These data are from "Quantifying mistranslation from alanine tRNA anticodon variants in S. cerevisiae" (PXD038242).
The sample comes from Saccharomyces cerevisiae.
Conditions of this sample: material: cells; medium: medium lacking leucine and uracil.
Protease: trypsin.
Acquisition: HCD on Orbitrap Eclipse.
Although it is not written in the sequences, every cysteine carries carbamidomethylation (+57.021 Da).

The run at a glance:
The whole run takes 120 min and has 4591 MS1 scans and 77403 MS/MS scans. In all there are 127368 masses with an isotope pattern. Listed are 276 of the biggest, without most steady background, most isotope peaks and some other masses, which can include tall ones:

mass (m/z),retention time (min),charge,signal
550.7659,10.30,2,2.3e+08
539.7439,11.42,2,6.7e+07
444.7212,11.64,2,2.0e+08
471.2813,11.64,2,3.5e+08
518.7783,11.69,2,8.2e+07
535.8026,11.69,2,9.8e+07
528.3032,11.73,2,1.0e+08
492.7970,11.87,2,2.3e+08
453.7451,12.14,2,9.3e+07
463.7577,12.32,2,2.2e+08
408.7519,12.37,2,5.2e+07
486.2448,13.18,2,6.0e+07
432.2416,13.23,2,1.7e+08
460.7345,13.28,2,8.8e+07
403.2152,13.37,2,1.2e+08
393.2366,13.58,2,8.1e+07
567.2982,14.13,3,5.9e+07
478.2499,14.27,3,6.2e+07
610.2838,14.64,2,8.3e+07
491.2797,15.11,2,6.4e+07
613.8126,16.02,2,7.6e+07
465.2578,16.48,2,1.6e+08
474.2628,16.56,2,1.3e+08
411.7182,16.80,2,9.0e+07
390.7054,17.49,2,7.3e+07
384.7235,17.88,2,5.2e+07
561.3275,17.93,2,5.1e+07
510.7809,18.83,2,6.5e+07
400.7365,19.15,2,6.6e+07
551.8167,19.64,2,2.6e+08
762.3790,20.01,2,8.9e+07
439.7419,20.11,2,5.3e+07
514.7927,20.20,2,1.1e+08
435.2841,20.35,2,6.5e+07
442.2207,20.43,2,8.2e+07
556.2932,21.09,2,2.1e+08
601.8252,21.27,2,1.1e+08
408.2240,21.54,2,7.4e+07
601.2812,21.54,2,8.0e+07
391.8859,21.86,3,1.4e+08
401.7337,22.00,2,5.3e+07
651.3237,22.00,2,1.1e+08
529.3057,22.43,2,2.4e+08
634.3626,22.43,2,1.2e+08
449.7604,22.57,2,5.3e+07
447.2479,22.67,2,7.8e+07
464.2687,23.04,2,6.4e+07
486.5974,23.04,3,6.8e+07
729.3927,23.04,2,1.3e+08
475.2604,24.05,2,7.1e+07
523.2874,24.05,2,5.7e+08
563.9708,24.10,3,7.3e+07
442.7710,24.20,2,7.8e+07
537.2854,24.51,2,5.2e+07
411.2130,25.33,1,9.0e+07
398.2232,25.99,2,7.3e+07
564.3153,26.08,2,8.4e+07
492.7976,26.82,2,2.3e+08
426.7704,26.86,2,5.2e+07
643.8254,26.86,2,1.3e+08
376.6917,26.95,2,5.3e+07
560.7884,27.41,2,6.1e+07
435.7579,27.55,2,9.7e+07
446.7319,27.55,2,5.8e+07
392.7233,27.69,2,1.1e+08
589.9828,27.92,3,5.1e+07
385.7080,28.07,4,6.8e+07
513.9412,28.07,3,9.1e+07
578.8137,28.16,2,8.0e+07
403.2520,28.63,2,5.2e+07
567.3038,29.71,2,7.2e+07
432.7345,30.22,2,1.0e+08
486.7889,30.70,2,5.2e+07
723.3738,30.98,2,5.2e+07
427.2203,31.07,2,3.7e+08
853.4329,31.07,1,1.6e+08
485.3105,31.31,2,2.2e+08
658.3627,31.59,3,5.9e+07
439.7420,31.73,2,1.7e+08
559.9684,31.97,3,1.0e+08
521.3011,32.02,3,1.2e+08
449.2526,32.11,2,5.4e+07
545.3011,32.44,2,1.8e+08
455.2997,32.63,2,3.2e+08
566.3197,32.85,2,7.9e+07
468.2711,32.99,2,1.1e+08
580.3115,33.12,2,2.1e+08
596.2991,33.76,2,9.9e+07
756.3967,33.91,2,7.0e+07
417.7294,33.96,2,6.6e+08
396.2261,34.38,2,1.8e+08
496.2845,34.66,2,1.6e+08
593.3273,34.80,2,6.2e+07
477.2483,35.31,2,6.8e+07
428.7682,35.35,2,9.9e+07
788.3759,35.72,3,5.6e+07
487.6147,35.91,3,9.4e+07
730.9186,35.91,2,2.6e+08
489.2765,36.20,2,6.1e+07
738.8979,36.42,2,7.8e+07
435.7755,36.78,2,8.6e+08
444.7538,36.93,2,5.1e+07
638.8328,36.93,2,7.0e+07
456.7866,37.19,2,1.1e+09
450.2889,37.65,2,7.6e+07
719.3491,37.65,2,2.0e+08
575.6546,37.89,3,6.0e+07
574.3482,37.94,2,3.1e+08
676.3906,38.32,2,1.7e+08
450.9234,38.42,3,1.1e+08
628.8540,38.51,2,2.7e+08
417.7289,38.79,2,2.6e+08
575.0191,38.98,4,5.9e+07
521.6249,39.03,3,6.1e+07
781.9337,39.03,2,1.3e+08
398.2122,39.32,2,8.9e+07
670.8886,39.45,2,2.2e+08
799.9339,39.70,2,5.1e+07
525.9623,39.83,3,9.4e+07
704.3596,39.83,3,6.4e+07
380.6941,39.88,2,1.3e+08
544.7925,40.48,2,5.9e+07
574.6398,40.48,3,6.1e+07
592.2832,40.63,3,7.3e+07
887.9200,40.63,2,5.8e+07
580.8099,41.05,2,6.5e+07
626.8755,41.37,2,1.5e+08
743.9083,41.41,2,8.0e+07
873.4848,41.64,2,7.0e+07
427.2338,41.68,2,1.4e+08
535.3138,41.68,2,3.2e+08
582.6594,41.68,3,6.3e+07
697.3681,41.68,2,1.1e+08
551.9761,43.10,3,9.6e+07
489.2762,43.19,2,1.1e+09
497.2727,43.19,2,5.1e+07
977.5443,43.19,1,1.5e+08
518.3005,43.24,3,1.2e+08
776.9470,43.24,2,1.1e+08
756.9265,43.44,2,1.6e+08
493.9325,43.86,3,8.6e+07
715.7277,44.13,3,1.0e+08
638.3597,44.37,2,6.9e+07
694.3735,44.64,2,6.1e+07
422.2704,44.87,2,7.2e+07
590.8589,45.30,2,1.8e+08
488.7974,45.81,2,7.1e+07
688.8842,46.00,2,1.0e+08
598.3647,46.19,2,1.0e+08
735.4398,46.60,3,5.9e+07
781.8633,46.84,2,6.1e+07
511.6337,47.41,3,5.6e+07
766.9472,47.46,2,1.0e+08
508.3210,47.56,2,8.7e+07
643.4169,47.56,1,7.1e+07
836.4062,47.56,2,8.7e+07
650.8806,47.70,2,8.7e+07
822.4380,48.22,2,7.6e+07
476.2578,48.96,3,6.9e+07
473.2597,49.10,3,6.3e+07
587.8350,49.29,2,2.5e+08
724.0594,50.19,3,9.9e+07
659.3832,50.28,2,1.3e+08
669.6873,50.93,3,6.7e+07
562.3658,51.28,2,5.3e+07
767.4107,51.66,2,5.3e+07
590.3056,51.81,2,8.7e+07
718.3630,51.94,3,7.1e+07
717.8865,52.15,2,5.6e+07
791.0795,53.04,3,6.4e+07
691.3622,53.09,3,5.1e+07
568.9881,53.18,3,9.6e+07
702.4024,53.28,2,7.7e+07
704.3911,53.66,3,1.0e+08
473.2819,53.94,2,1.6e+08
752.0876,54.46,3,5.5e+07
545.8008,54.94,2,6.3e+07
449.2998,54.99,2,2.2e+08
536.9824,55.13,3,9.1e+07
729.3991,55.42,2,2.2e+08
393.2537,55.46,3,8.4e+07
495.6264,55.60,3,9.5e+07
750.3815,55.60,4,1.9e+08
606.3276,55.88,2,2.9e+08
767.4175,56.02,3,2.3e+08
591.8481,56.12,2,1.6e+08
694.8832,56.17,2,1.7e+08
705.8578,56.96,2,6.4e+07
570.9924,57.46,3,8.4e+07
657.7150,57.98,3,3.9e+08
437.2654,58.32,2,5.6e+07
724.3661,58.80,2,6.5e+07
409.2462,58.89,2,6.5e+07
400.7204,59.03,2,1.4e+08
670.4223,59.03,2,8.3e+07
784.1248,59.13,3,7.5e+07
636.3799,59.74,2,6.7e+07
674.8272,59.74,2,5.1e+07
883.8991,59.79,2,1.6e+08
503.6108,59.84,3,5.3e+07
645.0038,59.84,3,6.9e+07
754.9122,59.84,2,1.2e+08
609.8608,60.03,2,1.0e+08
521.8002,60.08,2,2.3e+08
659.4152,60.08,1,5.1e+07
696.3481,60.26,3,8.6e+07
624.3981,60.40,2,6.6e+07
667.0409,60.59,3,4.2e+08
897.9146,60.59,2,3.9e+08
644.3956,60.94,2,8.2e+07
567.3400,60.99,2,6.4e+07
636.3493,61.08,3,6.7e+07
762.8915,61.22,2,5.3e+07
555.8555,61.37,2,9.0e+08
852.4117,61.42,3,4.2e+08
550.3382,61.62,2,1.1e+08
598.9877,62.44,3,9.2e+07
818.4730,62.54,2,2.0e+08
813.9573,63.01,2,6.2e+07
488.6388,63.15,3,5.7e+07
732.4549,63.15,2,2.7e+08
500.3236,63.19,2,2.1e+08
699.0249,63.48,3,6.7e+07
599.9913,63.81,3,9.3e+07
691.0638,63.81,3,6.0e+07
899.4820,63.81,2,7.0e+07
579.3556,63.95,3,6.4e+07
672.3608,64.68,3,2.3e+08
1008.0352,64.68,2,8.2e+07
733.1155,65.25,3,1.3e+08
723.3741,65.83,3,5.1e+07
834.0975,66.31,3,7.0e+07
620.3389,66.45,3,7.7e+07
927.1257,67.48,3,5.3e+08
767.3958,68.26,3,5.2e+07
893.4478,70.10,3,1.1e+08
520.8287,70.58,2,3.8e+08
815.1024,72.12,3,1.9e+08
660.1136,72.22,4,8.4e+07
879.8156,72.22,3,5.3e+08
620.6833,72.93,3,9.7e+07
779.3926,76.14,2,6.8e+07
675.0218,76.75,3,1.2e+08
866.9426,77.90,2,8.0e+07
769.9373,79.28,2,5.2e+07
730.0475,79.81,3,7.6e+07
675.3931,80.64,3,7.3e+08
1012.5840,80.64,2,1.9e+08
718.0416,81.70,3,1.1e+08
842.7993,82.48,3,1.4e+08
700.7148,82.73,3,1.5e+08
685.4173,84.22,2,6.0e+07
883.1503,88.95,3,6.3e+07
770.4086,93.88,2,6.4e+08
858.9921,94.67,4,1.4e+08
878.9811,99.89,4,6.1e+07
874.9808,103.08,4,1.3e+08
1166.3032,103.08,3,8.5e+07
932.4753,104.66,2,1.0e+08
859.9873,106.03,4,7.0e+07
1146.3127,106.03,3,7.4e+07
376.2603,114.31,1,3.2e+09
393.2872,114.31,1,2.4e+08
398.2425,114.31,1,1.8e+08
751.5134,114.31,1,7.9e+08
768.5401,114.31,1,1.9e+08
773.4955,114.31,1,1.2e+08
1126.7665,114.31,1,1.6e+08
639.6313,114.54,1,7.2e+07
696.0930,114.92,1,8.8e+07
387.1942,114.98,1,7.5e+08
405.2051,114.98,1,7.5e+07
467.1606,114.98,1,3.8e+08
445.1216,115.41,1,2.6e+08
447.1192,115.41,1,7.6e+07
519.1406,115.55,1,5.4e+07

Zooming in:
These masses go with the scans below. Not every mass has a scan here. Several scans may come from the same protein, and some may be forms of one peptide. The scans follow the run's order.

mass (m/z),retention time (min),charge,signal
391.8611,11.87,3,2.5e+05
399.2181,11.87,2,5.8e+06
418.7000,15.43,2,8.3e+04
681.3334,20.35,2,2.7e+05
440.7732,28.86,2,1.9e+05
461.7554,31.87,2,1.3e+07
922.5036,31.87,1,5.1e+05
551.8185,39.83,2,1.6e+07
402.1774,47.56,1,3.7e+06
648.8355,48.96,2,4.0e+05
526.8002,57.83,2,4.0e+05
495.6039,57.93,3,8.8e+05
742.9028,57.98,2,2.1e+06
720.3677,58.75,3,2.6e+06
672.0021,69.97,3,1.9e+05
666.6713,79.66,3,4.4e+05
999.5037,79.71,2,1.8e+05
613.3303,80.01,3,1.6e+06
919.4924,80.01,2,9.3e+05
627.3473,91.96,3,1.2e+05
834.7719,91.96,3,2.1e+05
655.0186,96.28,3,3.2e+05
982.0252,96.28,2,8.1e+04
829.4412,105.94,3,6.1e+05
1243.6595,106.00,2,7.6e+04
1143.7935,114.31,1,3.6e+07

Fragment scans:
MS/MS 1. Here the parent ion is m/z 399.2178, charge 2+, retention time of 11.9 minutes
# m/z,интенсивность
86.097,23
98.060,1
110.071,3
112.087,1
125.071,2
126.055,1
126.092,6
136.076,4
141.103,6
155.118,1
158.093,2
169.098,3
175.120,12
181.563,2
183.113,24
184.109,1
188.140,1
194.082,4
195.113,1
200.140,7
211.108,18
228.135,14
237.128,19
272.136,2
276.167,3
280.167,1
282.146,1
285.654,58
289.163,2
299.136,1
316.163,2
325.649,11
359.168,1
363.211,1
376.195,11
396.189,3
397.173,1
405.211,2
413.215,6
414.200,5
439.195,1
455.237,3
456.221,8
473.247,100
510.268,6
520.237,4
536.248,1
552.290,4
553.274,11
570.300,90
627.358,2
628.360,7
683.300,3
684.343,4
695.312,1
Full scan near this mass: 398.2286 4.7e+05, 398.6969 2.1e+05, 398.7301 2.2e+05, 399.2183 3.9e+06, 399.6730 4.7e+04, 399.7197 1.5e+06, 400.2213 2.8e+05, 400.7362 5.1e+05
Leading candidate: LNPPSNR (high, 99%)
Explained peaks: 86.097 = imm L/I; 112.087 = imm R-17; 158.093 = y1-17; 175.120 = y1; 195.113 = PP internal; 200.140 = a2; 211.108 = b2-17; 228.135 = b2; 237.128 = y4^2; 272.136 = y2-17; 282.146 = PPS internal; 285.654 = y5^2; 289.163 = y2; 299.136 = PSN internal; 359.168 = y3-17; 376.195 = y3; 396.189 = NPPS internal; 405.211 = b4-17; 455.237 = y4-18; 456.221 = y4-17; 473.247 = y4; 552.290 = y5-18; 553.274 = y5-17; 570.300 = y5; 684.343 = y6

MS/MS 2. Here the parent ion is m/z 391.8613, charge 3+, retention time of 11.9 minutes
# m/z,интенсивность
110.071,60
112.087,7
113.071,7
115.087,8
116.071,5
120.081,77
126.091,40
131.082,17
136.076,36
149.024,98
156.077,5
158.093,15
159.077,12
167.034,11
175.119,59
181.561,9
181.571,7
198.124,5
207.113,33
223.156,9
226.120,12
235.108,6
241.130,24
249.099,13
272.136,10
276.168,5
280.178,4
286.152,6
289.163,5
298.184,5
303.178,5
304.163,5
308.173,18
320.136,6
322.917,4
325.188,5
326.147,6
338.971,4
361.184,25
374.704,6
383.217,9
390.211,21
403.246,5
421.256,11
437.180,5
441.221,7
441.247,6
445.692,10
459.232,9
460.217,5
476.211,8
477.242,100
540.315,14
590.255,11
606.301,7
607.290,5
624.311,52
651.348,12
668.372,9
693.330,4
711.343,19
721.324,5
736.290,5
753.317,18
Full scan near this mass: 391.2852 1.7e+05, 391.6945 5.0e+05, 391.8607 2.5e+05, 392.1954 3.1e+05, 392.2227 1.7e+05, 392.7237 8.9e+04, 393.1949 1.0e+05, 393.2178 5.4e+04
Leading candidate: LK[Acetyl]HYNDGER (fairly high, 95%); or [Acetyl]-LKHYNDGER (very low, 5%)
Explained peaks, assuming the first: 110.071 = imm H; 112.087 = imm R-17; 126.091 = imm K(ac)-17; 136.076 = imm Y; 158.093 = y1-17; 175.119 = y1; 286.152 = y2-18; 304.163 = y2; 361.184 = y3; 403.246 = b3-18; 421.256 = b3; 437.180 = y7-17^2; 445.692 = y7^2; 476.211 = y4; 590.255 = y5; 736.290 = y6-17; 753.317 = y6

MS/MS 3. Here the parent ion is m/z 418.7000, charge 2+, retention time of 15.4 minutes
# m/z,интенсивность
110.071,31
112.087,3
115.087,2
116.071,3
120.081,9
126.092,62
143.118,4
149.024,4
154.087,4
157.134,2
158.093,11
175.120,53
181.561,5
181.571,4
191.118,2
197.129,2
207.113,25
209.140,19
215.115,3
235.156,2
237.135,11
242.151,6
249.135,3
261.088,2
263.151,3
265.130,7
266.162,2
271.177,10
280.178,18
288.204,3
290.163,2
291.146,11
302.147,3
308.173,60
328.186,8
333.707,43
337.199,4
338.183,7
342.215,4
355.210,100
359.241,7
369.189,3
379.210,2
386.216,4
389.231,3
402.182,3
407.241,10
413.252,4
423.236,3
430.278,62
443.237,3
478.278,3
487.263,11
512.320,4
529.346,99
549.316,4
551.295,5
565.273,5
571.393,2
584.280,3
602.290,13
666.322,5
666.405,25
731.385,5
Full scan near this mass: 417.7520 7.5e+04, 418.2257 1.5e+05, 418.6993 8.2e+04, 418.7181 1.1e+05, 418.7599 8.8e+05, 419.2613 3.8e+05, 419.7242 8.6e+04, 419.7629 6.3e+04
Leading candidate: SFDTPNR (medium, 75%)
Explained peaks: 112.087 = imm R-17; 120.081 = imm F; 158.093 = y1-17; 175.120 = y1; 207.113 = a2; 369.189 = y3-17; 386.216 = y3; 487.263 = y4; 584.280 = y5-18; 602.290 = y5

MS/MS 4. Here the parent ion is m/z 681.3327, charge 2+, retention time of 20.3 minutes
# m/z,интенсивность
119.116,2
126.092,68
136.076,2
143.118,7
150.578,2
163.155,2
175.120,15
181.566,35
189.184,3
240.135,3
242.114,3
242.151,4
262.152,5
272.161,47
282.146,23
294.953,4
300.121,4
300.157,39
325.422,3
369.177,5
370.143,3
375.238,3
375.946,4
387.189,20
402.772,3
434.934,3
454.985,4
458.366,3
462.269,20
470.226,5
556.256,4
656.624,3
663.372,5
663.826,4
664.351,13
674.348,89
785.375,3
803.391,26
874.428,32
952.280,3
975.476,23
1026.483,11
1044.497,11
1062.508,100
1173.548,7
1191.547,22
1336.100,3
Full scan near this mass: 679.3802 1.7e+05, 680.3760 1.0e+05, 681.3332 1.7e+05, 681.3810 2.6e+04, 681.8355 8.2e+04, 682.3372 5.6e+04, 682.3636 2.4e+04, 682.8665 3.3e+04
Leading candidate: K[Acetyl]ESTAEPDSLSR (high, 99%)
Explained peaks: 126.092 = imm K(ac)-17; 143.118 = a1; 175.120 = y1; 262.152 = y2; 272.161 = a2; 282.146 = b2-18; 300.121 = PDS internal; 300.157 = b2; 369.177 = b3-18; 375.238 = y3; 387.189 = b3; 462.269 = y4; 470.226 = b4-18; 674.348 = y6; 785.375 = b7; 803.391 = y7; 874.428 = y8; 975.476 = y9; 1044.497 = y10-18; 1062.508 = y10; 1173.548 = y11-18; 1191.547 = y11

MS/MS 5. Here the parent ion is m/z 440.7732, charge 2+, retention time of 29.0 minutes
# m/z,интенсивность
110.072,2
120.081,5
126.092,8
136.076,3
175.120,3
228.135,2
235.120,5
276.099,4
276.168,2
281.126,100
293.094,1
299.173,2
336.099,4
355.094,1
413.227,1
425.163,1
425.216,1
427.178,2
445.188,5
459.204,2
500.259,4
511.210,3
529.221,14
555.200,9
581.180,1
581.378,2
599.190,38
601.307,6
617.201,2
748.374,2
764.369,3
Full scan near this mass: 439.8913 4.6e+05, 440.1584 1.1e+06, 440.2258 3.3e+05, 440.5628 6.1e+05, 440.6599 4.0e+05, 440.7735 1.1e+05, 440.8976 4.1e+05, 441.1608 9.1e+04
Leading candidate: [Acetyl]-TRPPLVR (fairly high, 90%)
Explained peaks: 175.120 = y1; 581.378 = y5

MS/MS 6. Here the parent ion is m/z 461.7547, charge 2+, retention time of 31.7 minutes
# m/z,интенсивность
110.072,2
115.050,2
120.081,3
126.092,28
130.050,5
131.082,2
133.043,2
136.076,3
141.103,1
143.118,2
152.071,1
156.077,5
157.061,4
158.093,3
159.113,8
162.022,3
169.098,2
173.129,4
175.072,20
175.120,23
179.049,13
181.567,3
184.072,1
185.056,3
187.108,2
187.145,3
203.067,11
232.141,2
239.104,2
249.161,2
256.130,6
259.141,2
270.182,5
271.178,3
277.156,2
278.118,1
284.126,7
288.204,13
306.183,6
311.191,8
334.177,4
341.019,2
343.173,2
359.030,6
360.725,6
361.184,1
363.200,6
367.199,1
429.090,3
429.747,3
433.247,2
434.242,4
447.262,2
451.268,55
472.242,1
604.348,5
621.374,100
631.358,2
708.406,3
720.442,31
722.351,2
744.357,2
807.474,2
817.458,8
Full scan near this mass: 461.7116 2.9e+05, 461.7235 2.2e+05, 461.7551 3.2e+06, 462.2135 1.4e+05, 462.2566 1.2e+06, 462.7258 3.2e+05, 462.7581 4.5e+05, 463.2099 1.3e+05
Leading candidate: DSVK[Acetyl]YLR (high, 99%)
Explained peaks: 126.092 = imm K(ac)-17; 136.076 = imm Y; 143.118 = imm K(ac); 158.093 = y1-17; 159.113 = SV-28 internal; 169.098 = SV-18 internal; 175.072 = a2; 175.120 = y1; 185.056 = b2-18; 187.108 = SV internal; 203.067 = b2; 249.161 = YL-28 internal; 270.182 = VK[Acetyl] internal; 271.178 = y2-17; 277.156 = YL internal; 284.126 = b3-18; 288.204 = y2; 306.183 = K[Acetyl]Y-28 internal; 311.191 = y4^2; 334.177 = K[Acetyl]Y internal; 360.725 = y5^2; 433.247 = VK[Acetyl]Y internal; 434.242 = y3-17; 447.262 = K[Acetyl]YL internal; 451.268 = y3; 472.242 = b4; 604.348 = y4-17; 621.374 = y4; 720.442 = y5; 807.474 = y6

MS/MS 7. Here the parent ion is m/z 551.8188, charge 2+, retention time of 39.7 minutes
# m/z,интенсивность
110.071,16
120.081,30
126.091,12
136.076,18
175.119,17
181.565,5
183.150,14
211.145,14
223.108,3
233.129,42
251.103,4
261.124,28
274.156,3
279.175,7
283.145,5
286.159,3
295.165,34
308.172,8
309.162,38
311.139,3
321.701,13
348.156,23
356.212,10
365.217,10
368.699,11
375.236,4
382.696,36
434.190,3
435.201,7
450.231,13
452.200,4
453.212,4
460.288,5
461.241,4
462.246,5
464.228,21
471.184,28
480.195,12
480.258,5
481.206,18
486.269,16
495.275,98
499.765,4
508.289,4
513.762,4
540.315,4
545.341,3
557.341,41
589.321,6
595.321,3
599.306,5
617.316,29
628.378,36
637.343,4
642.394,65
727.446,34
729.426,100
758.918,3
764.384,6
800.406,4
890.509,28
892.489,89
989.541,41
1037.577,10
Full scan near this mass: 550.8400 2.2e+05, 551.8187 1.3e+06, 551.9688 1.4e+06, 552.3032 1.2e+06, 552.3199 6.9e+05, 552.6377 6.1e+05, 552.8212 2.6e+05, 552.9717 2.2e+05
Leading candidate: IPYSPK[Acetyl]SIR (high, 99%)
Explained peaks: 126.091 = imm K(ac)-17; 136.076 = imm Y; 175.119 = y1; 183.150 = a2; 211.145 = b2; 223.108 = YS-28 internal; 233.129 = PY-28 internal; 251.103 = YS internal; 261.124 = PY internal; 321.701 = y5^2; 348.156 = PYS internal; 356.212 = y6-18^2; 365.217 = y6^2; 375.236 = y3; 461.241 = b4; 486.269 = y8-18^2; 495.275 = y8^2; 545.341 = y4; 642.394 = y5; 729.426 = y6; 892.489 = y7; 989.541 = y8

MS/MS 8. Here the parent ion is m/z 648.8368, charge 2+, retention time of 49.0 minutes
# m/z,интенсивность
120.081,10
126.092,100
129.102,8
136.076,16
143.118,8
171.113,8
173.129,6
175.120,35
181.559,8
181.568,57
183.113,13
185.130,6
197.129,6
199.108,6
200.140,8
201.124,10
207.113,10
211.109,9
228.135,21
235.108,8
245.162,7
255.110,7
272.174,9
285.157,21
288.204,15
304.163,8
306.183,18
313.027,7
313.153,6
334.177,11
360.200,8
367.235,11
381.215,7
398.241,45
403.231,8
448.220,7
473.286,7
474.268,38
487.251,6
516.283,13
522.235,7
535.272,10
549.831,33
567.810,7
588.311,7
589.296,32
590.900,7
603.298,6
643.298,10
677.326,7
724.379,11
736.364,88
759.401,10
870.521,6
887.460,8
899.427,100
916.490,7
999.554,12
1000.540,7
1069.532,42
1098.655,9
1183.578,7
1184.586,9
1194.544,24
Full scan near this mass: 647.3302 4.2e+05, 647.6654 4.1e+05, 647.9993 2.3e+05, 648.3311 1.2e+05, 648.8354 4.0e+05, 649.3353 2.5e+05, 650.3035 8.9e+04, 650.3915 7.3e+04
Leading candidate: LNK[Acetyl]YFDAVER (high, 99%)
Explained peaks: 120.081 = imm F; 126.092 = imm K(ac)-17; 136.076 = imm Y; 143.118 = imm K(ac); 171.113 = AV internal; 175.120 = y1; 200.140 = a2; 211.109 = b2-17; 228.135 = b2; 285.157 = NK[Acetyl] internal; 304.163 = y2; 306.183 = K[Acetyl]Y-28 internal; 334.177 = K[Acetyl]Y internal; 381.215 = b3-17; 398.241 = b3; 403.231 = y3; 448.220 = NK[Acetyl]Y internal; 474.268 = y4; 535.272 = y8^2; 589.296 = y5; 736.364 = y6; 899.427 = y7; 1069.532 = y8; 1183.578 = y9; 1184.586 = y9 13C

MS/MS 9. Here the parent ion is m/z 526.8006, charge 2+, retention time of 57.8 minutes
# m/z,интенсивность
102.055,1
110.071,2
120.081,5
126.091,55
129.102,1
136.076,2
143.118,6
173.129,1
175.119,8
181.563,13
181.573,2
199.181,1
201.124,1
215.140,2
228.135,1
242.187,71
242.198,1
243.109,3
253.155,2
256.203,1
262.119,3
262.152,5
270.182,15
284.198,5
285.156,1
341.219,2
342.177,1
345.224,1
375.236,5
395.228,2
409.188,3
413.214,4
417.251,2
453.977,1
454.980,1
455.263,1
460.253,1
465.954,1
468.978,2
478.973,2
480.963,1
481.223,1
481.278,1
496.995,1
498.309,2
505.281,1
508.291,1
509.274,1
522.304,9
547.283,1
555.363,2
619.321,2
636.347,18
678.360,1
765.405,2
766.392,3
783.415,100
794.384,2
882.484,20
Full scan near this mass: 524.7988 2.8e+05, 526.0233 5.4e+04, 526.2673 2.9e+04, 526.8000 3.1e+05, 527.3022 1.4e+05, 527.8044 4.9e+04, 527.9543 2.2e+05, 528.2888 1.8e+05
Leading candidate: K[Acetyl]VFNFISR (high, 99%)
Explained peaks: 120.081 = imm F; 126.091 = imm K(ac)-17; 143.118 = a1; 173.129 = IS-28 internal; 175.119 = y1; 201.124 = IS internal; 242.187 = a2; 253.155 = b2-17; 262.119 = FN internal; 262.152 = y2; 270.182 = b2; 375.236 = y3; 409.188 = FNF internal; 417.251 = b3; 505.281 = y4-17; 522.304 = y4; 619.321 = y5-17; 636.347 = y5; 678.360 = b5; 765.405 = y6-18; 766.392 = y6-17; 783.415 = y6; 882.484 = y7

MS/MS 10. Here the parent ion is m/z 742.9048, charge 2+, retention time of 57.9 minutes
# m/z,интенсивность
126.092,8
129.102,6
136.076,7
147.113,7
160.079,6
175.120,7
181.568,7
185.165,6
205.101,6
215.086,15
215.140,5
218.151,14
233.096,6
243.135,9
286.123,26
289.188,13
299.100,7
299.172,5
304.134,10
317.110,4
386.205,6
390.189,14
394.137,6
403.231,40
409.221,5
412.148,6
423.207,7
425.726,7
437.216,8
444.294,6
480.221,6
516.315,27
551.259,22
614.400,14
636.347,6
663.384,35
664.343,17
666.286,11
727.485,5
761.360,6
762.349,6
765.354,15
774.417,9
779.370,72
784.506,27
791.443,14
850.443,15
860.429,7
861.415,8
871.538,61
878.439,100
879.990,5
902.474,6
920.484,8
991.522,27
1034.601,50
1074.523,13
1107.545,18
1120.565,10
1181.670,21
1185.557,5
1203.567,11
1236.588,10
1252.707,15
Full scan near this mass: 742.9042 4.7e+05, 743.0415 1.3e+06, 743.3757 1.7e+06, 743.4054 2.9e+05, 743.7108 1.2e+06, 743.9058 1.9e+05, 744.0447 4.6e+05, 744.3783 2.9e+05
Leading candidate: MTAFYSGIK[Acetyl]VK[Acetyl]R (fairly high, 90%)
Explained peaks: 126.092 = imm K(ac)-17; 136.076 = imm Y; 175.120 = y1; 205.101 = a2; 215.086 = b2-18; 233.096 = b2; 286.123 = b3-18; 304.134 = b3; 444.294 = y3; 614.400 = y4; 727.485 = y5; 784.506 = y6; 871.538 = y7; 1034.601 = y8; 1181.670 = y9; 1252.707 = y10

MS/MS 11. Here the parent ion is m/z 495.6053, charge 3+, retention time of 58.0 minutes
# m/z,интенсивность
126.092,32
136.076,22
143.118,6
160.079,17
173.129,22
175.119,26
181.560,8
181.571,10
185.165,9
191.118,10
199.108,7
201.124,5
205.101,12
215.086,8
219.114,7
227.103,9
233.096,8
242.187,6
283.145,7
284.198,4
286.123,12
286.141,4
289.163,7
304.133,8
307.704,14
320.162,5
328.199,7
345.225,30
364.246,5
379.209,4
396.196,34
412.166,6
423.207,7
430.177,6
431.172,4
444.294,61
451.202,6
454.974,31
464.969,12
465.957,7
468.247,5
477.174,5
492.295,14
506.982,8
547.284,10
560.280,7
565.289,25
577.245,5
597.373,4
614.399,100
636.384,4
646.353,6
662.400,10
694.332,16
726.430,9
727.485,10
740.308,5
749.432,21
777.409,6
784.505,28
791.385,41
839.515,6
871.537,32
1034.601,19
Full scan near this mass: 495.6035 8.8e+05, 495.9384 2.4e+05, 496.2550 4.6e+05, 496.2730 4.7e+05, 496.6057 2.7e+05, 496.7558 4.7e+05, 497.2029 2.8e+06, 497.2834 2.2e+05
The same neutral mass as scan 10, in a different charge state and at about the same time. The peaks in common include scan 10's b3, y1, y3, y4, y5, y6, y7 and y8.
Leading candidate: MTAFYSGIK[Acetyl]VK[Acetyl]R (fairly high, 90%)
Explained peaks: 126.092 = imm K(ac)-17; 136.076 = imm Y; 143.118 = imm K(ac); 175.119 = y1; 191.118 = AF-28 internal; 205.101 = a2; 215.086 = b2-18; 219.114 = AF internal; 233.096 = b2; 284.198 = IK[Acetyl] internal; 286.123 = b3-18; 304.133 = b3; 307.704 = y4^2; 320.162 = TAF internal; 328.199 = y2-17; 345.225 = y2; 364.246 = y5^2; 423.207 = a4; 444.294 = y3; 451.202 = b4; 597.373 = y4-17; 614.399 = y4; 727.485 = y5; 740.308 = b7-18; 784.505 = y6; 871.537 = y7; 1034.601 = y8

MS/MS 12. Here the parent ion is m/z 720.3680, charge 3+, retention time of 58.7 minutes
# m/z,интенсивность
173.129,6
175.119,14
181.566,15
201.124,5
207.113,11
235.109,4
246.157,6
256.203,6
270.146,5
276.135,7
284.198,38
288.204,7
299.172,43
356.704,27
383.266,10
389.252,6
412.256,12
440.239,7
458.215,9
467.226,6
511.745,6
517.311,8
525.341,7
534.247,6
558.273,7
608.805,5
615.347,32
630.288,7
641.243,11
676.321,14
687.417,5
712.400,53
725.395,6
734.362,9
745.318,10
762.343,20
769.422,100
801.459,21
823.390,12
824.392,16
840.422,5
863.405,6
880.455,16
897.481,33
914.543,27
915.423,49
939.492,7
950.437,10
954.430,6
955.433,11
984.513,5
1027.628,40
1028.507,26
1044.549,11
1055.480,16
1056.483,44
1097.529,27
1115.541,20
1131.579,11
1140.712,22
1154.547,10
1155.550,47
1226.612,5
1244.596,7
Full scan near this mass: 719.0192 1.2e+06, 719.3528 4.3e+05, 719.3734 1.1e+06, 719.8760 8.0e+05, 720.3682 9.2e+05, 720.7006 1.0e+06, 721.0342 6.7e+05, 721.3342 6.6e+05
Leading candidate: SLEHYDK[Acetyl]LSFQGPPETLR (high, 99%)
Explained peaks: 173.129 = a2; 175.119 = y1; 201.124 = b2; 207.113 = SF-28 internal; 235.109 = SF internal; 256.203 = K[Acetyl]L-28 internal; 276.135 = FQ internal; 284.198 = K[Acetyl]L internal; 288.204 = y2; 299.172 = y5-18^2; 356.704 = y6^2; 389.252 = y3; 440.239 = y8-18^2; 458.215 = b7^2; 467.226 = b4; 558.273 = b9^2; 615.347 = y5; 630.288 = b5; 712.400 = y6; 745.318 = b6; 769.422 = y7; 880.455 = y8-17; 897.481 = y8; 915.423 = b7; 1028.507 = b8; 1044.549 = y9; 1097.529 = b9-18; 1115.541 = b9; 1131.579 = y10; 1244.596 = b10-18

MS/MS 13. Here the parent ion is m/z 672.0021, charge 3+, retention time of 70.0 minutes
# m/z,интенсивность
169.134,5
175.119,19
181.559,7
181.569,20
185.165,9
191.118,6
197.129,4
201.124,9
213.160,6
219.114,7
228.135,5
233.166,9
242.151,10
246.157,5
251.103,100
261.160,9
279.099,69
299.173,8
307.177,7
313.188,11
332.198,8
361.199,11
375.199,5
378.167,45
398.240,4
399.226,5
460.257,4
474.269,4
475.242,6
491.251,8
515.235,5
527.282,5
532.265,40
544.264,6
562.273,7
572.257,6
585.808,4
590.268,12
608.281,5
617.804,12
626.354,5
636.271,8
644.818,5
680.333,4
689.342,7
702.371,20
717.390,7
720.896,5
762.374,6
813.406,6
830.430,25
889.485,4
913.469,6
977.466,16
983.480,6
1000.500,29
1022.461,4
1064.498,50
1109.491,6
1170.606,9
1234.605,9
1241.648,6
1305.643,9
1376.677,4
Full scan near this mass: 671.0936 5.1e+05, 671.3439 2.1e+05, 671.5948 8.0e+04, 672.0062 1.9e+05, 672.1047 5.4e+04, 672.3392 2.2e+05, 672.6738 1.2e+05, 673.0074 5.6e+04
Leading candidate: DYVLFAAK[Acetyl]SM[Oxidation]QK[Acetyl]GNWR (fairly high, 90%)
Explained peaks: 175.119 = y1; 185.165 = VL-28 internal; 191.118 = FA-28 internal; 213.160 = VL internal; 219.114 = FA internal; 228.135 = K[Acetyl]G internal; 233.166 = LF-28 internal; 242.151 = AK[Acetyl] internal; 251.103 = a2; 261.160 = LF internal; 279.099 = b2; 299.173 = QK[Acetyl] internal; 313.188 = AAK[Acetyl] internal; 332.198 = LFA internal; 361.199 = y2; 378.167 = b3; 460.257 = FAAK[Acetyl] internal; 475.242 = y3; 491.251 = b4; 515.235 = y4-17; 532.265 = y4; 585.808 = y9-64^2; 617.804 = y9^2; 680.333 = y11-17^2; 702.371 = y5; 762.374 = y12^2; 813.406 = y6-17; 830.430 = y6; 913.469 = y7-64; 977.466 = y7; 1000.500 = y8-64; 1064.498 = y8; 1170.606 = y9-64; 1234.605 = y9; 1241.648 = y10-64; 1305.643 = y10; 1376.677 = y11

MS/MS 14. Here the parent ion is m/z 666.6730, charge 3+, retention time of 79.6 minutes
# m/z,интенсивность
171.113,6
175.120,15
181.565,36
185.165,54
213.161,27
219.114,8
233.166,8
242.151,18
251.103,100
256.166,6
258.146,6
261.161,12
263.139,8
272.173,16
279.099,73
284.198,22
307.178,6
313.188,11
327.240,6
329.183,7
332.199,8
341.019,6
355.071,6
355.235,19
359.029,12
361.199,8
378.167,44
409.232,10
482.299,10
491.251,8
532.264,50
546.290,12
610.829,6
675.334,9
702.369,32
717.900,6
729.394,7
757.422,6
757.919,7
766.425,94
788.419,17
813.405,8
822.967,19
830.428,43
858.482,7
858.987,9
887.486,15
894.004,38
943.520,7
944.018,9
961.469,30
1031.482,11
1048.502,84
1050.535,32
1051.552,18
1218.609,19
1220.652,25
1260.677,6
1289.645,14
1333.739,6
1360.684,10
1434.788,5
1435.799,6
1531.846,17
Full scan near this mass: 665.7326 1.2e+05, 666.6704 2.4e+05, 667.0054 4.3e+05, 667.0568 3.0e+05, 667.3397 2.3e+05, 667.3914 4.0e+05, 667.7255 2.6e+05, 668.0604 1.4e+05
Relative to scan 13, the neutral mass is about 15.99 Da lighter. The peaks in common include that scan's b2, b3, b4, y1, y2, y4, y5 and y6. Shifted by that mass: that scan's y7 to 961.469, y8 to 1048.502, y9 to 1218.609, y10 to 1289.645, y11 to 1360.684.
Leading candidate: DYVLFAAK[Acetyl]SMQK[Acetyl]GNWR (fairly high, 90%)
Explained peaks: 175.120 = y1; 185.165 = VL-28 internal; 213.161 = VL internal; 219.114 = FA internal; 233.166 = LF-28 internal; 242.151 = AK[Acetyl] internal; 251.103 = a2; 258.146 = K[Acetyl]S internal; 261.161 = LF internal; 263.139 = YV internal; 279.099 = b2; 313.188 = AAK[Acetyl] internal; 329.183 = AK[Acetyl]S internal; 332.199 = LFA internal; 361.199 = y2; 378.167 = b3; 491.251 = b4; 532.264 = y4; 702.369 = y5; 813.405 = y6-17; 830.428 = y6; 961.469 = y7; 1031.482 = y8-17; 1048.502 = y8; 1218.609 = y9; 1289.645 = y10; 1360.684 = y11

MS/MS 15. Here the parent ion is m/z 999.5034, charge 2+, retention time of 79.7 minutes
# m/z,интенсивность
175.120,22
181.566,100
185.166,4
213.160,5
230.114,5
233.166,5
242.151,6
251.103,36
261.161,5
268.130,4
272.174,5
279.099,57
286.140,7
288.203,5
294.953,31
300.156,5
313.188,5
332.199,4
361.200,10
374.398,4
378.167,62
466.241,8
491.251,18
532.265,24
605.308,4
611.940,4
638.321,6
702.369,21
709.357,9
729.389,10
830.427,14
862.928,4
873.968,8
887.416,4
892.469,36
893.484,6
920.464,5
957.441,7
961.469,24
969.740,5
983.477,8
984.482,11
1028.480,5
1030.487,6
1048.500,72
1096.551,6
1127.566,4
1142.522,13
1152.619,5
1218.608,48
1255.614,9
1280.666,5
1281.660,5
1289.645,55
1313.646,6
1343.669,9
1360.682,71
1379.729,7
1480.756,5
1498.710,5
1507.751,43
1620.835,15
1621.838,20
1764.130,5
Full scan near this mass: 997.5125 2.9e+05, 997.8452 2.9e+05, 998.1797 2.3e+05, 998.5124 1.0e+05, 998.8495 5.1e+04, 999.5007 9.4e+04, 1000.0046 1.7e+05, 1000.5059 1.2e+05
Same neutral mass as scan 14, in a different charge state and at about the same time. Shared peaks include that scan's y4, y5, y6, y7, y8, y9, y10 and y11.
Leading candidate: DYVLFAAK[Acetyl]SMQK[Acetyl]GNWR (fairly high, 90%)
Explained peaks: 175.120 = y1; 185.166 = VL-28 internal; 213.160 = VL internal; 233.166 = LF-28 internal; 242.151 = AK[Acetyl] internal; 251.103 = a2; 261.161 = LF internal; 279.099 = b2; 313.188 = AAK[Acetyl] internal; 332.199 = LFA internal; 361.200 = y2; 378.167 = b3; 491.251 = b4; 532.265 = y4; 638.321 = b5; 702.369 = y5; 709.357 = b6; 830.427 = y6; 961.469 = y7; 1030.487 = y8-18; 1048.500 = y8; 1218.608 = y9; 1289.645 = y10; 1360.682 = y11; 1507.751 = y12; 1620.835 = y13; 1621.838 = y13 13C

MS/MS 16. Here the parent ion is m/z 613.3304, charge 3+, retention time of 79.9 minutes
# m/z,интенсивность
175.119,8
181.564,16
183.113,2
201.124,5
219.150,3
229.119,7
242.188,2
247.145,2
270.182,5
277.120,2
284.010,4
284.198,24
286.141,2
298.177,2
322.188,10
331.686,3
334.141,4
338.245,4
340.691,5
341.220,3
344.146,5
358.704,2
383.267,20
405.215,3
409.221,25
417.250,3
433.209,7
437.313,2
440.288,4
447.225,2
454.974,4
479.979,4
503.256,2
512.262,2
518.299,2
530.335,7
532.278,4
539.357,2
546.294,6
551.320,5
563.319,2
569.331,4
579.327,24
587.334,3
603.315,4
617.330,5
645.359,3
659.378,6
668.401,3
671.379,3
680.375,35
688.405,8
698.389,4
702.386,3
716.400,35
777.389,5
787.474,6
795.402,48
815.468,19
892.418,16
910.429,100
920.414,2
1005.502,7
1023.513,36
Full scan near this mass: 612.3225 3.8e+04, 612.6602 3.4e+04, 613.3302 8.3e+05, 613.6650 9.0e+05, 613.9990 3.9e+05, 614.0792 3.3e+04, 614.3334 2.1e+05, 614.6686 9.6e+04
Leading candidate: LK[Acetyl]VFEGVLDDTK[Acetyl]SFR (fairly high, 90%)
Explained peaks: 175.119 = y1; 201.124 = LD-28 internal; 219.150 = VF-28 internal; 229.119 = LD internal; 242.188 = K[Acetyl]V-28 internal; 247.145 = VF internal; 270.182 = K[Acetyl]V internal; 277.120 = FE internal; 284.198 = b2; 286.141 = EGV internal; 322.188 = y2; 331.686 = y5-18^2; 334.141 = FEG internal; 340.691 = y5^2; 344.146 = LDD internal; 358.704 = b6^2; 383.267 = b3; 405.215 = K[Acetyl]SF internal; 409.221 = y3; 417.250 = K[Acetyl]VF internal; 433.209 = VFEG internal; 503.256 = y8-18^2; 512.262 = y8^2; 530.335 = b4; 546.294 = K[Acetyl]VFE internal; 579.327 = y4; 659.378 = b5; 680.375 = y5; 688.405 = a6; 698.389 = b6-18; 716.400 = b6; 777.389 = y6-18; 787.474 = a7; 795.402 = y6; 815.468 = b7; 892.418 = y7-18; 910.429 = y7; 1005.502 = y8-18; 1023.513 = y8

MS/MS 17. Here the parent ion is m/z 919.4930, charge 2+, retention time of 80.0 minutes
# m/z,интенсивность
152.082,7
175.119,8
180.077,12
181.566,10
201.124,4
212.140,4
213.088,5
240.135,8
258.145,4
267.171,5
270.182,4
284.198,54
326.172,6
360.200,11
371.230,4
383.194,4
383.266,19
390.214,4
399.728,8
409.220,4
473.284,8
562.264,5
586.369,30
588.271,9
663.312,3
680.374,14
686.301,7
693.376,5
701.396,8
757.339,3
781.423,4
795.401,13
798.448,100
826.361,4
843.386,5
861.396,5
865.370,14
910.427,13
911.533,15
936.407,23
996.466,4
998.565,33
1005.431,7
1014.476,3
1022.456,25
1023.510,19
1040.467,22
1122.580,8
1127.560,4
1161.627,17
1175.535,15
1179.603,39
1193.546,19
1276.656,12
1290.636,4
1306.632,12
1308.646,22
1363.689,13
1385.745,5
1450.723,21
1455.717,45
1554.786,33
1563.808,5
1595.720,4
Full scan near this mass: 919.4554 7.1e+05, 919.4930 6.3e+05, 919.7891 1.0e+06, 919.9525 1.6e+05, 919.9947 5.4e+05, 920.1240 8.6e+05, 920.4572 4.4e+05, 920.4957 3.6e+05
Same neutral mass as scan 16, at another charge and at about the same time. Recurring here: that scan's b2, b3, y1, y3, y5, y6, y7 and y8.
Leading candidate: LK[Acetyl]VFEGVLDDTK[Acetyl]SFR (fairly high, 90%)
Explained peaks: 175.119 = y1; 240.135 = K[Acetyl]S-18 internal; 258.145 = K[Acetyl]S internal; 267.171 = b2-17; 270.182 = K[Acetyl]V internal; 284.198 = b2; 383.266 = b3; 399.728 = b7-17^2; 409.220 = y3; 680.374 = y5; 795.401 = y6; 798.448 = b7-17; 910.427 = y7; 911.533 = b8-17; 1023.510 = y8; 1122.580 = y9; 1179.603 = y10; 1290.636 = y11-18; 1308.646 = y11; 1455.717 = y12; 1554.786 = y13

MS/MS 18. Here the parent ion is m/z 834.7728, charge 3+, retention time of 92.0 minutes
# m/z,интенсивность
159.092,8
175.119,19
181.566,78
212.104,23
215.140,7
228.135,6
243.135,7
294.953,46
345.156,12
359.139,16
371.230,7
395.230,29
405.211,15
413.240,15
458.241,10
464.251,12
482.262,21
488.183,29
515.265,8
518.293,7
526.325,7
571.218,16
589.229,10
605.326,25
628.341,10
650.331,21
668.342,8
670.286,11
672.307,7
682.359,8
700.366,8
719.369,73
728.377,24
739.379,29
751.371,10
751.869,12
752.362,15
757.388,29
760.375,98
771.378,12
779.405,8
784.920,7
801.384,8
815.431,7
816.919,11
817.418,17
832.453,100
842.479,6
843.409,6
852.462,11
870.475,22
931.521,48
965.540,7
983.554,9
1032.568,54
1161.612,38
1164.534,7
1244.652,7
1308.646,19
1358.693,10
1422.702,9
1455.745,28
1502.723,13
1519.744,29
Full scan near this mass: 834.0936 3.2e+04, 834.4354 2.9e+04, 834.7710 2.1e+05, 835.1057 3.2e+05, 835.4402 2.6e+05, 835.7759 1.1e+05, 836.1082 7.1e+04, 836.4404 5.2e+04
Leading candidate: EIK[Acetyl]SWALLPNM[Oxidation]ETVLNSLTER (high, 99%)
Explained peaks: 159.092 = imm W; 175.119 = y1; 212.104 = PN internal; 215.140 = a2; 228.135 = LN internal; 243.135 = b2; 345.156 = SWA internal; 359.139 = PNM[Oxidation] internal; 371.230 = IK[Acetyl]S internal; 395.230 = b3-18; 405.211 = y3; 413.240 = b3; 458.241 = SWAL internal; 482.262 = b4-18; 488.183 = PNM[Oxidation]E internal; 515.265 = K[Acetyl]SWA internal; 518.293 = y4; 589.229 = PNM[Oxidation]ET internal; 605.326 = y5; 668.342 = b5-18; 719.369 = y6; 728.377 = y13-64^2; 739.379 = b6-18; 751.371 = y13-18^2; 751.869 = y13-17^2; 757.388 = b6; 760.375 = y13^2; 784.920 = y14-64^2; 815.431 = y7-17; 816.919 = y14^2; 817.418 = y14^2 13C; 832.453 = y7; 842.479 = a7; 852.462 = b7-18; 870.475 = b7; 931.521 = y8; 965.540 = b8-18; 983.554 = b8; 1032.568 = y9; 1161.612 = y10; 1244.652 = y11-64; 1308.646 = y11; 1358.693 = y12-64; 1422.702 = y12; 1455.745 = y13-64; 1502.723 = y13-17; 1519.744 = y13

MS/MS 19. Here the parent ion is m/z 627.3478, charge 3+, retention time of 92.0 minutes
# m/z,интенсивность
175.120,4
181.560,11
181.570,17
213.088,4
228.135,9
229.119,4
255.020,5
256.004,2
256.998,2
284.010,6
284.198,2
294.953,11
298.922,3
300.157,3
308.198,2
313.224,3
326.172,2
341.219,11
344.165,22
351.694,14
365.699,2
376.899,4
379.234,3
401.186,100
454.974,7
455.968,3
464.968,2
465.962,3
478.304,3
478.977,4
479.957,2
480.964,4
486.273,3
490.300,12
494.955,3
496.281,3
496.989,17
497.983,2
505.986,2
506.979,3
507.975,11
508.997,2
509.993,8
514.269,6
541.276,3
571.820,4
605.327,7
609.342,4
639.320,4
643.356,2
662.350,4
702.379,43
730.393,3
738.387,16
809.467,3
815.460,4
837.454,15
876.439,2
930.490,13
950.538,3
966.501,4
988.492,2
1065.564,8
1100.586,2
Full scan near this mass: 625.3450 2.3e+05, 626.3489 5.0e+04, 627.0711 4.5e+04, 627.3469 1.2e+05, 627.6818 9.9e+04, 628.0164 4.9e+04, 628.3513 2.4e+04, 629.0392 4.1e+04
Leading candidate: VPPLAMEVIDIPDITTR (high, 99%)
Explained peaks: 175.120 = y1; 308.198 = PPL internal; 326.172 = DIP internal; 351.694 = y6^2; 379.234 = PPLA internal; 478.304 = b5; 490.300 = y4; 571.820 = y10^2; 605.327 = y5; 609.342 = b6; 639.320 = PPLAME internal; 702.379 = y6; 738.387 = b7; 815.460 = y7; 837.454 = b8; 930.490 = y8; 950.538 = b9; 1065.564 = b10

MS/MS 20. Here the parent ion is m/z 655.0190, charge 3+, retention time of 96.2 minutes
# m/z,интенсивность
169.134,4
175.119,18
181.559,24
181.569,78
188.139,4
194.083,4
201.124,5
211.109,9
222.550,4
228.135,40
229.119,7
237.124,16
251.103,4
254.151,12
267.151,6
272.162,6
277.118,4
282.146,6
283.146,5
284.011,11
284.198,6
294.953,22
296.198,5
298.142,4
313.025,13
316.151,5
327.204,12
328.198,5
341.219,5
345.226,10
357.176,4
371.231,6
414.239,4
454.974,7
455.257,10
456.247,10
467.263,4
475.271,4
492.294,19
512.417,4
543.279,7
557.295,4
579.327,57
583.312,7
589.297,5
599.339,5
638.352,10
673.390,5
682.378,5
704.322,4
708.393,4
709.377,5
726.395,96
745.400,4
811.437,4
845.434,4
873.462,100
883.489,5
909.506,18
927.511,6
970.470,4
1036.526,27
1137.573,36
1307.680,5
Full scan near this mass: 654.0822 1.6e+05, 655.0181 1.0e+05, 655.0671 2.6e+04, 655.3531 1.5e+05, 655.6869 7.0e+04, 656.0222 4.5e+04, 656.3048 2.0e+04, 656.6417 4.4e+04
Leading candidate: VQVESLK[Acetyl]TYFFSFK[Acetyl]R (fairly high, 90%)
Explained peaks: 175.119 = y1; 201.124 = SL internal; 211.109 = b2-17; 228.135 = b2; 229.119 = VE internal; 254.151 = K[Acetyl]T-18 internal; 272.162 = K[Acetyl]T internal; 284.198 = LK[Acetyl] internal; 298.142 = VES-18 internal; 316.151 = VES internal; 327.204 = b3; 328.198 = y2-17; 345.226 = y2; 357.176 = QVE internal; 371.231 = SLK[Acetyl] internal; 455.257 = b8-18^2; 456.247 = b4; 475.271 = y3-17; 492.294 = y3; 543.279 = b5; 579.327 = y4; 638.352 = b6-18; 726.395 = y5; 745.400 = y11-18^2; 873.462 = y6; 909.506 = b8-18; 927.511 = b8; 1036.526 = y7; 1137.573 = y8; 1307.680 = y9

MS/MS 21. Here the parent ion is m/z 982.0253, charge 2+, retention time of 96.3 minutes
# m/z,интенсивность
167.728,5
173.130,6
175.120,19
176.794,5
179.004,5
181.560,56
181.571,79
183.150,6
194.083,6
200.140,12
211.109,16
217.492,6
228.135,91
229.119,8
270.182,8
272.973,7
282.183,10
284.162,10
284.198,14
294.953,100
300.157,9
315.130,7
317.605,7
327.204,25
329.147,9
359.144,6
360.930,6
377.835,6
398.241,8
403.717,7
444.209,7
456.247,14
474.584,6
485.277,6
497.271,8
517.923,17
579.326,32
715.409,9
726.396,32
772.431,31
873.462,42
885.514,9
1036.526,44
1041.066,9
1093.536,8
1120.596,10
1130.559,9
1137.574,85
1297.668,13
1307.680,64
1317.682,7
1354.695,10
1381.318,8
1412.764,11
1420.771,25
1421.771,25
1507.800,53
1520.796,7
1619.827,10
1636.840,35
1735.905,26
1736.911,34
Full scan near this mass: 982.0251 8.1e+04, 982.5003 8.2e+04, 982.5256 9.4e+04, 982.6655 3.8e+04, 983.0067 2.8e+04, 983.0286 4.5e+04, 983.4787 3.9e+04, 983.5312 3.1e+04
Same neutral mass as scan 20, in a different charge state and at about the same time. Recurring here: scan 20's b4, y1, y4, y5, y6, y7, y8 and y9.
Leading candidate: VQVESLK[Acetyl]TYFFSFK[Acetyl]R (fairly high, 90%)
Explained peaks: 175.120 = y1; 200.140 = a2; 211.109 = b2-17; 228.135 = b2; 229.119 = VE internal; 284.198 = LK[Acetyl] internal; 327.204 = b3; 444.209 = QVES internal; 456.247 = b4; 579.326 = y4; 726.396 = y5; 873.462 = y6; 1036.526 = y7; 1137.574 = y8; 1307.680 = y9; 1420.771 = y10; 1421.771 = y10 13C; 1507.800 = y11; 1619.827 = y12-17; 1636.840 = y12; 1735.905 = y13; 1736.911 = y13 13C

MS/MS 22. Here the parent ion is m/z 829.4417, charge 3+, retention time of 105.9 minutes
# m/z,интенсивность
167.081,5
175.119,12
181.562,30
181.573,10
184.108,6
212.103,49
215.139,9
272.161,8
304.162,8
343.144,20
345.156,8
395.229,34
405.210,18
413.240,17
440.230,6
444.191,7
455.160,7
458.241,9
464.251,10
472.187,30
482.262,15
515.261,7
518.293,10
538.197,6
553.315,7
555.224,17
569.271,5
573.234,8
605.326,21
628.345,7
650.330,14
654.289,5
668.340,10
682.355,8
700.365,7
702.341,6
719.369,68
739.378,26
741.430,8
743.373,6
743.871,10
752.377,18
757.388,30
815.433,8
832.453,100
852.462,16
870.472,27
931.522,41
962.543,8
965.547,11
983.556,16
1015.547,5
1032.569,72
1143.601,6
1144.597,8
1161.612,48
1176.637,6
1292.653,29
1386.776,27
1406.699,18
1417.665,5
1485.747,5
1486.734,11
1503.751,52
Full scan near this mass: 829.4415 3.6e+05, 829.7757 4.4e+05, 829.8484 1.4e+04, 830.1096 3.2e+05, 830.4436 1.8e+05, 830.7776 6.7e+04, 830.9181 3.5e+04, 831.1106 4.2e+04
Relative to scan 18, this peptide measures about 15.99 Da lighter. Recurring here: that scan's y3, y4, y5, y6, y7, y8, y9 and y10. Shifted by that mass, divided by the ion's charge: that scan's y11 to 1292.653, y12 to 1406.699, y13 to 1503.751, y13^2 to 752.377.
Leading candidate: EIK[Acetyl]SWALLPNMETVLNSLTER (high, 99%)
Explained peaks: 175.119 = y1; 184.108 = PN-28 internal; 212.103 = PN internal; 215.139 = a2; 304.162 = y2; 343.144 = PNM internal; 345.156 = SWA internal; 395.229 = b3-18; 405.210 = y3; 413.240 = b3; 458.241 = SWAL internal; 472.187 = PNME internal; 482.262 = b4-18; 515.261 = K[Acetyl]SWA internal; 518.293 = y4; 573.234 = PNMET internal; 605.326 = y5; 668.340 = b5-18; 702.341 = y6-17; 719.369 = y6; 739.378 = b6-18; 743.373 = y13-18^2; 743.871 = y13-17^2; 752.377 = y13^2; 757.388 = b6; 815.433 = y7-17; 832.453 = y7; 852.462 = b7-18; 870.472 = b7; 931.522 = y8; 965.547 = b8-18; 983.556 = b8; 1015.547 = y9-17; 1032.569 = y9; 1143.601 = y10-18; 1144.597 = y10-18 13C; 1161.612 = y10; 1176.637 = b10-18; 1292.653 = y11; 1406.699 = y12; 1485.747 = y13-18; 1486.734 = y13-17; 1503.751 = y13

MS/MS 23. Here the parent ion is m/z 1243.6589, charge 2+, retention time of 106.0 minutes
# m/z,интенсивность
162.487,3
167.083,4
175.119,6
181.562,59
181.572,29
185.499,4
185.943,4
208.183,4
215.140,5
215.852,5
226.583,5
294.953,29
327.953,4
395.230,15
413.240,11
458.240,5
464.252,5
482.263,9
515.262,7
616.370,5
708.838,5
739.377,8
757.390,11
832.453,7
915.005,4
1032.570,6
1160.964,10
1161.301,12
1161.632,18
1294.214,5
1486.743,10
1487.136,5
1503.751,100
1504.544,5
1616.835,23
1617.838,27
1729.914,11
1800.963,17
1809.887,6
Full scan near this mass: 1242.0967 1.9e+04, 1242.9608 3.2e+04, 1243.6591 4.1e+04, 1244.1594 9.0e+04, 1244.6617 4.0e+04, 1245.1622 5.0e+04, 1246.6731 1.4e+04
The same neutral mass as scan 22, in a different charge state and at about the same time. Shared peaks include scan 22's b3, b6, y1, y7, y9 and y13.
Leading candidate: EIK[Acetyl]SWALLPNMETVLNSLTER (fairly high, 90%)
Explained peaks: 175.119 = y1; 215.140 = a2; 395.230 = b3-18; 413.240 = b3; 458.240 = SWAL internal; 482.263 = b4-18; 515.262 = K[Acetyl]SWA internal; 739.377 = b6-18; 757.390 = b6; 832.453 = y7; 1032.570 = y9; 1503.751 = y13; 1616.835 = y14; 1617.838 = y14 13C; 1729.914 = y15; 1800.963 = y16

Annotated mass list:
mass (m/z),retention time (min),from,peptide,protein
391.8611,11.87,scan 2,LK[Acetyl]HYNDGER (site uncertain),NVJ1
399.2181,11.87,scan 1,LNPPSNR,NIP1
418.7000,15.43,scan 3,SFDTPNR (uncertain),"MNL2, if the peptide is right"
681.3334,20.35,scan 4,K[Acetyl]ESTAEPDSLSR,NVJ1
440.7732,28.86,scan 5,[Acetyl]-TRPPLVR,NVJ1
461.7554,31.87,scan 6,DSVK[Acetyl]YLR,NIP1
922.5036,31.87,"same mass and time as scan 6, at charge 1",DSVK[Acetyl]YLR,NIP1
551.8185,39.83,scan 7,IPYSPK[Acetyl]SIR,NIP1
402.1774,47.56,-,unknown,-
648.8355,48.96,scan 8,LNK[Acetyl]YFDAVER,MNL2
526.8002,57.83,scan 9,K[Acetyl]VFNFISR,NVJ1
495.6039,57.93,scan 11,MTAFYSGIK[Acetyl]VK[Acetyl]R,NIP1
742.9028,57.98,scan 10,MTAFYSGIK[Acetyl]VK[Acetyl]R,NIP1
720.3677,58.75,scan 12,SLEHYDK[Acetyl]LSFQGPPETLR,NIP1
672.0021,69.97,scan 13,DYVLFAAK[Acetyl]SM[Oxidation]QK[Acetyl]GNWR,NIP1
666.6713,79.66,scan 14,DYVLFAAK[Acetyl]SMQK[Acetyl]GNWR,NIP1
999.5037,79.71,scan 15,DYVLFAAK[Acetyl]SMQK[Acetyl]GNWR,NIP1
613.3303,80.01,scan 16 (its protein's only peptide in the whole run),LK[Acetyl]VFEGVLDDTK[Acetyl]SFR,PYP1 (rests on one peptide)
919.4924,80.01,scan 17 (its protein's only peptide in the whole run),LK[Acetyl]VFEGVLDDTK[Acetyl]SFR,PYP1 (rests on one peptide)
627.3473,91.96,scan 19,VPPLAMEVIDIPDITTR,MNL2
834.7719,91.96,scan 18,EIK[Acetyl]SWALLPNM[Oxidation]ETVLNSLTER,NIP1
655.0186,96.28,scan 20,VQVESLK[Acetyl]TYFFSFK[Acetyl]R,NIP1
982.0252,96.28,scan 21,VQVESLK[Acetyl]TYFFSFK[Acetyl]R,NIP1
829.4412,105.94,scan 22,EIK[Acetyl]SWALLPNMETVLNSLTER,NIP1
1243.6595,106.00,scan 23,EIK[Acetyl]SWALLPNMETVLNSLTER,NIP1
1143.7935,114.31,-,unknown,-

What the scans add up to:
- Scans 1, 6, 7, 10, 11, 12, 13, 14, 15, 18, 20, 21, 22 and 23: 8 peptides of Eukaryotic translation initiation factor 3 subunit C (NIP1, P32497). These scans cover residues 633-653, 655-731 and 805-811 of its 812 residues.
- Scans 2, 4, 5 and 9: 4 peptides of Nucleus-vacuole junction protein 1 (NVJ1, P38881). These scans cover residues 2-8, 78-85, 138-146 and 248-259 of its 321 residues.
- Scans 8 and 19: 2 peptides of Putative endoplasmic reticulum mannosidase MNL2 (MNL2, Q12205). These scans cover residues 227-243 and 322-331 of its 849 residues. Scan 3 may belong here too.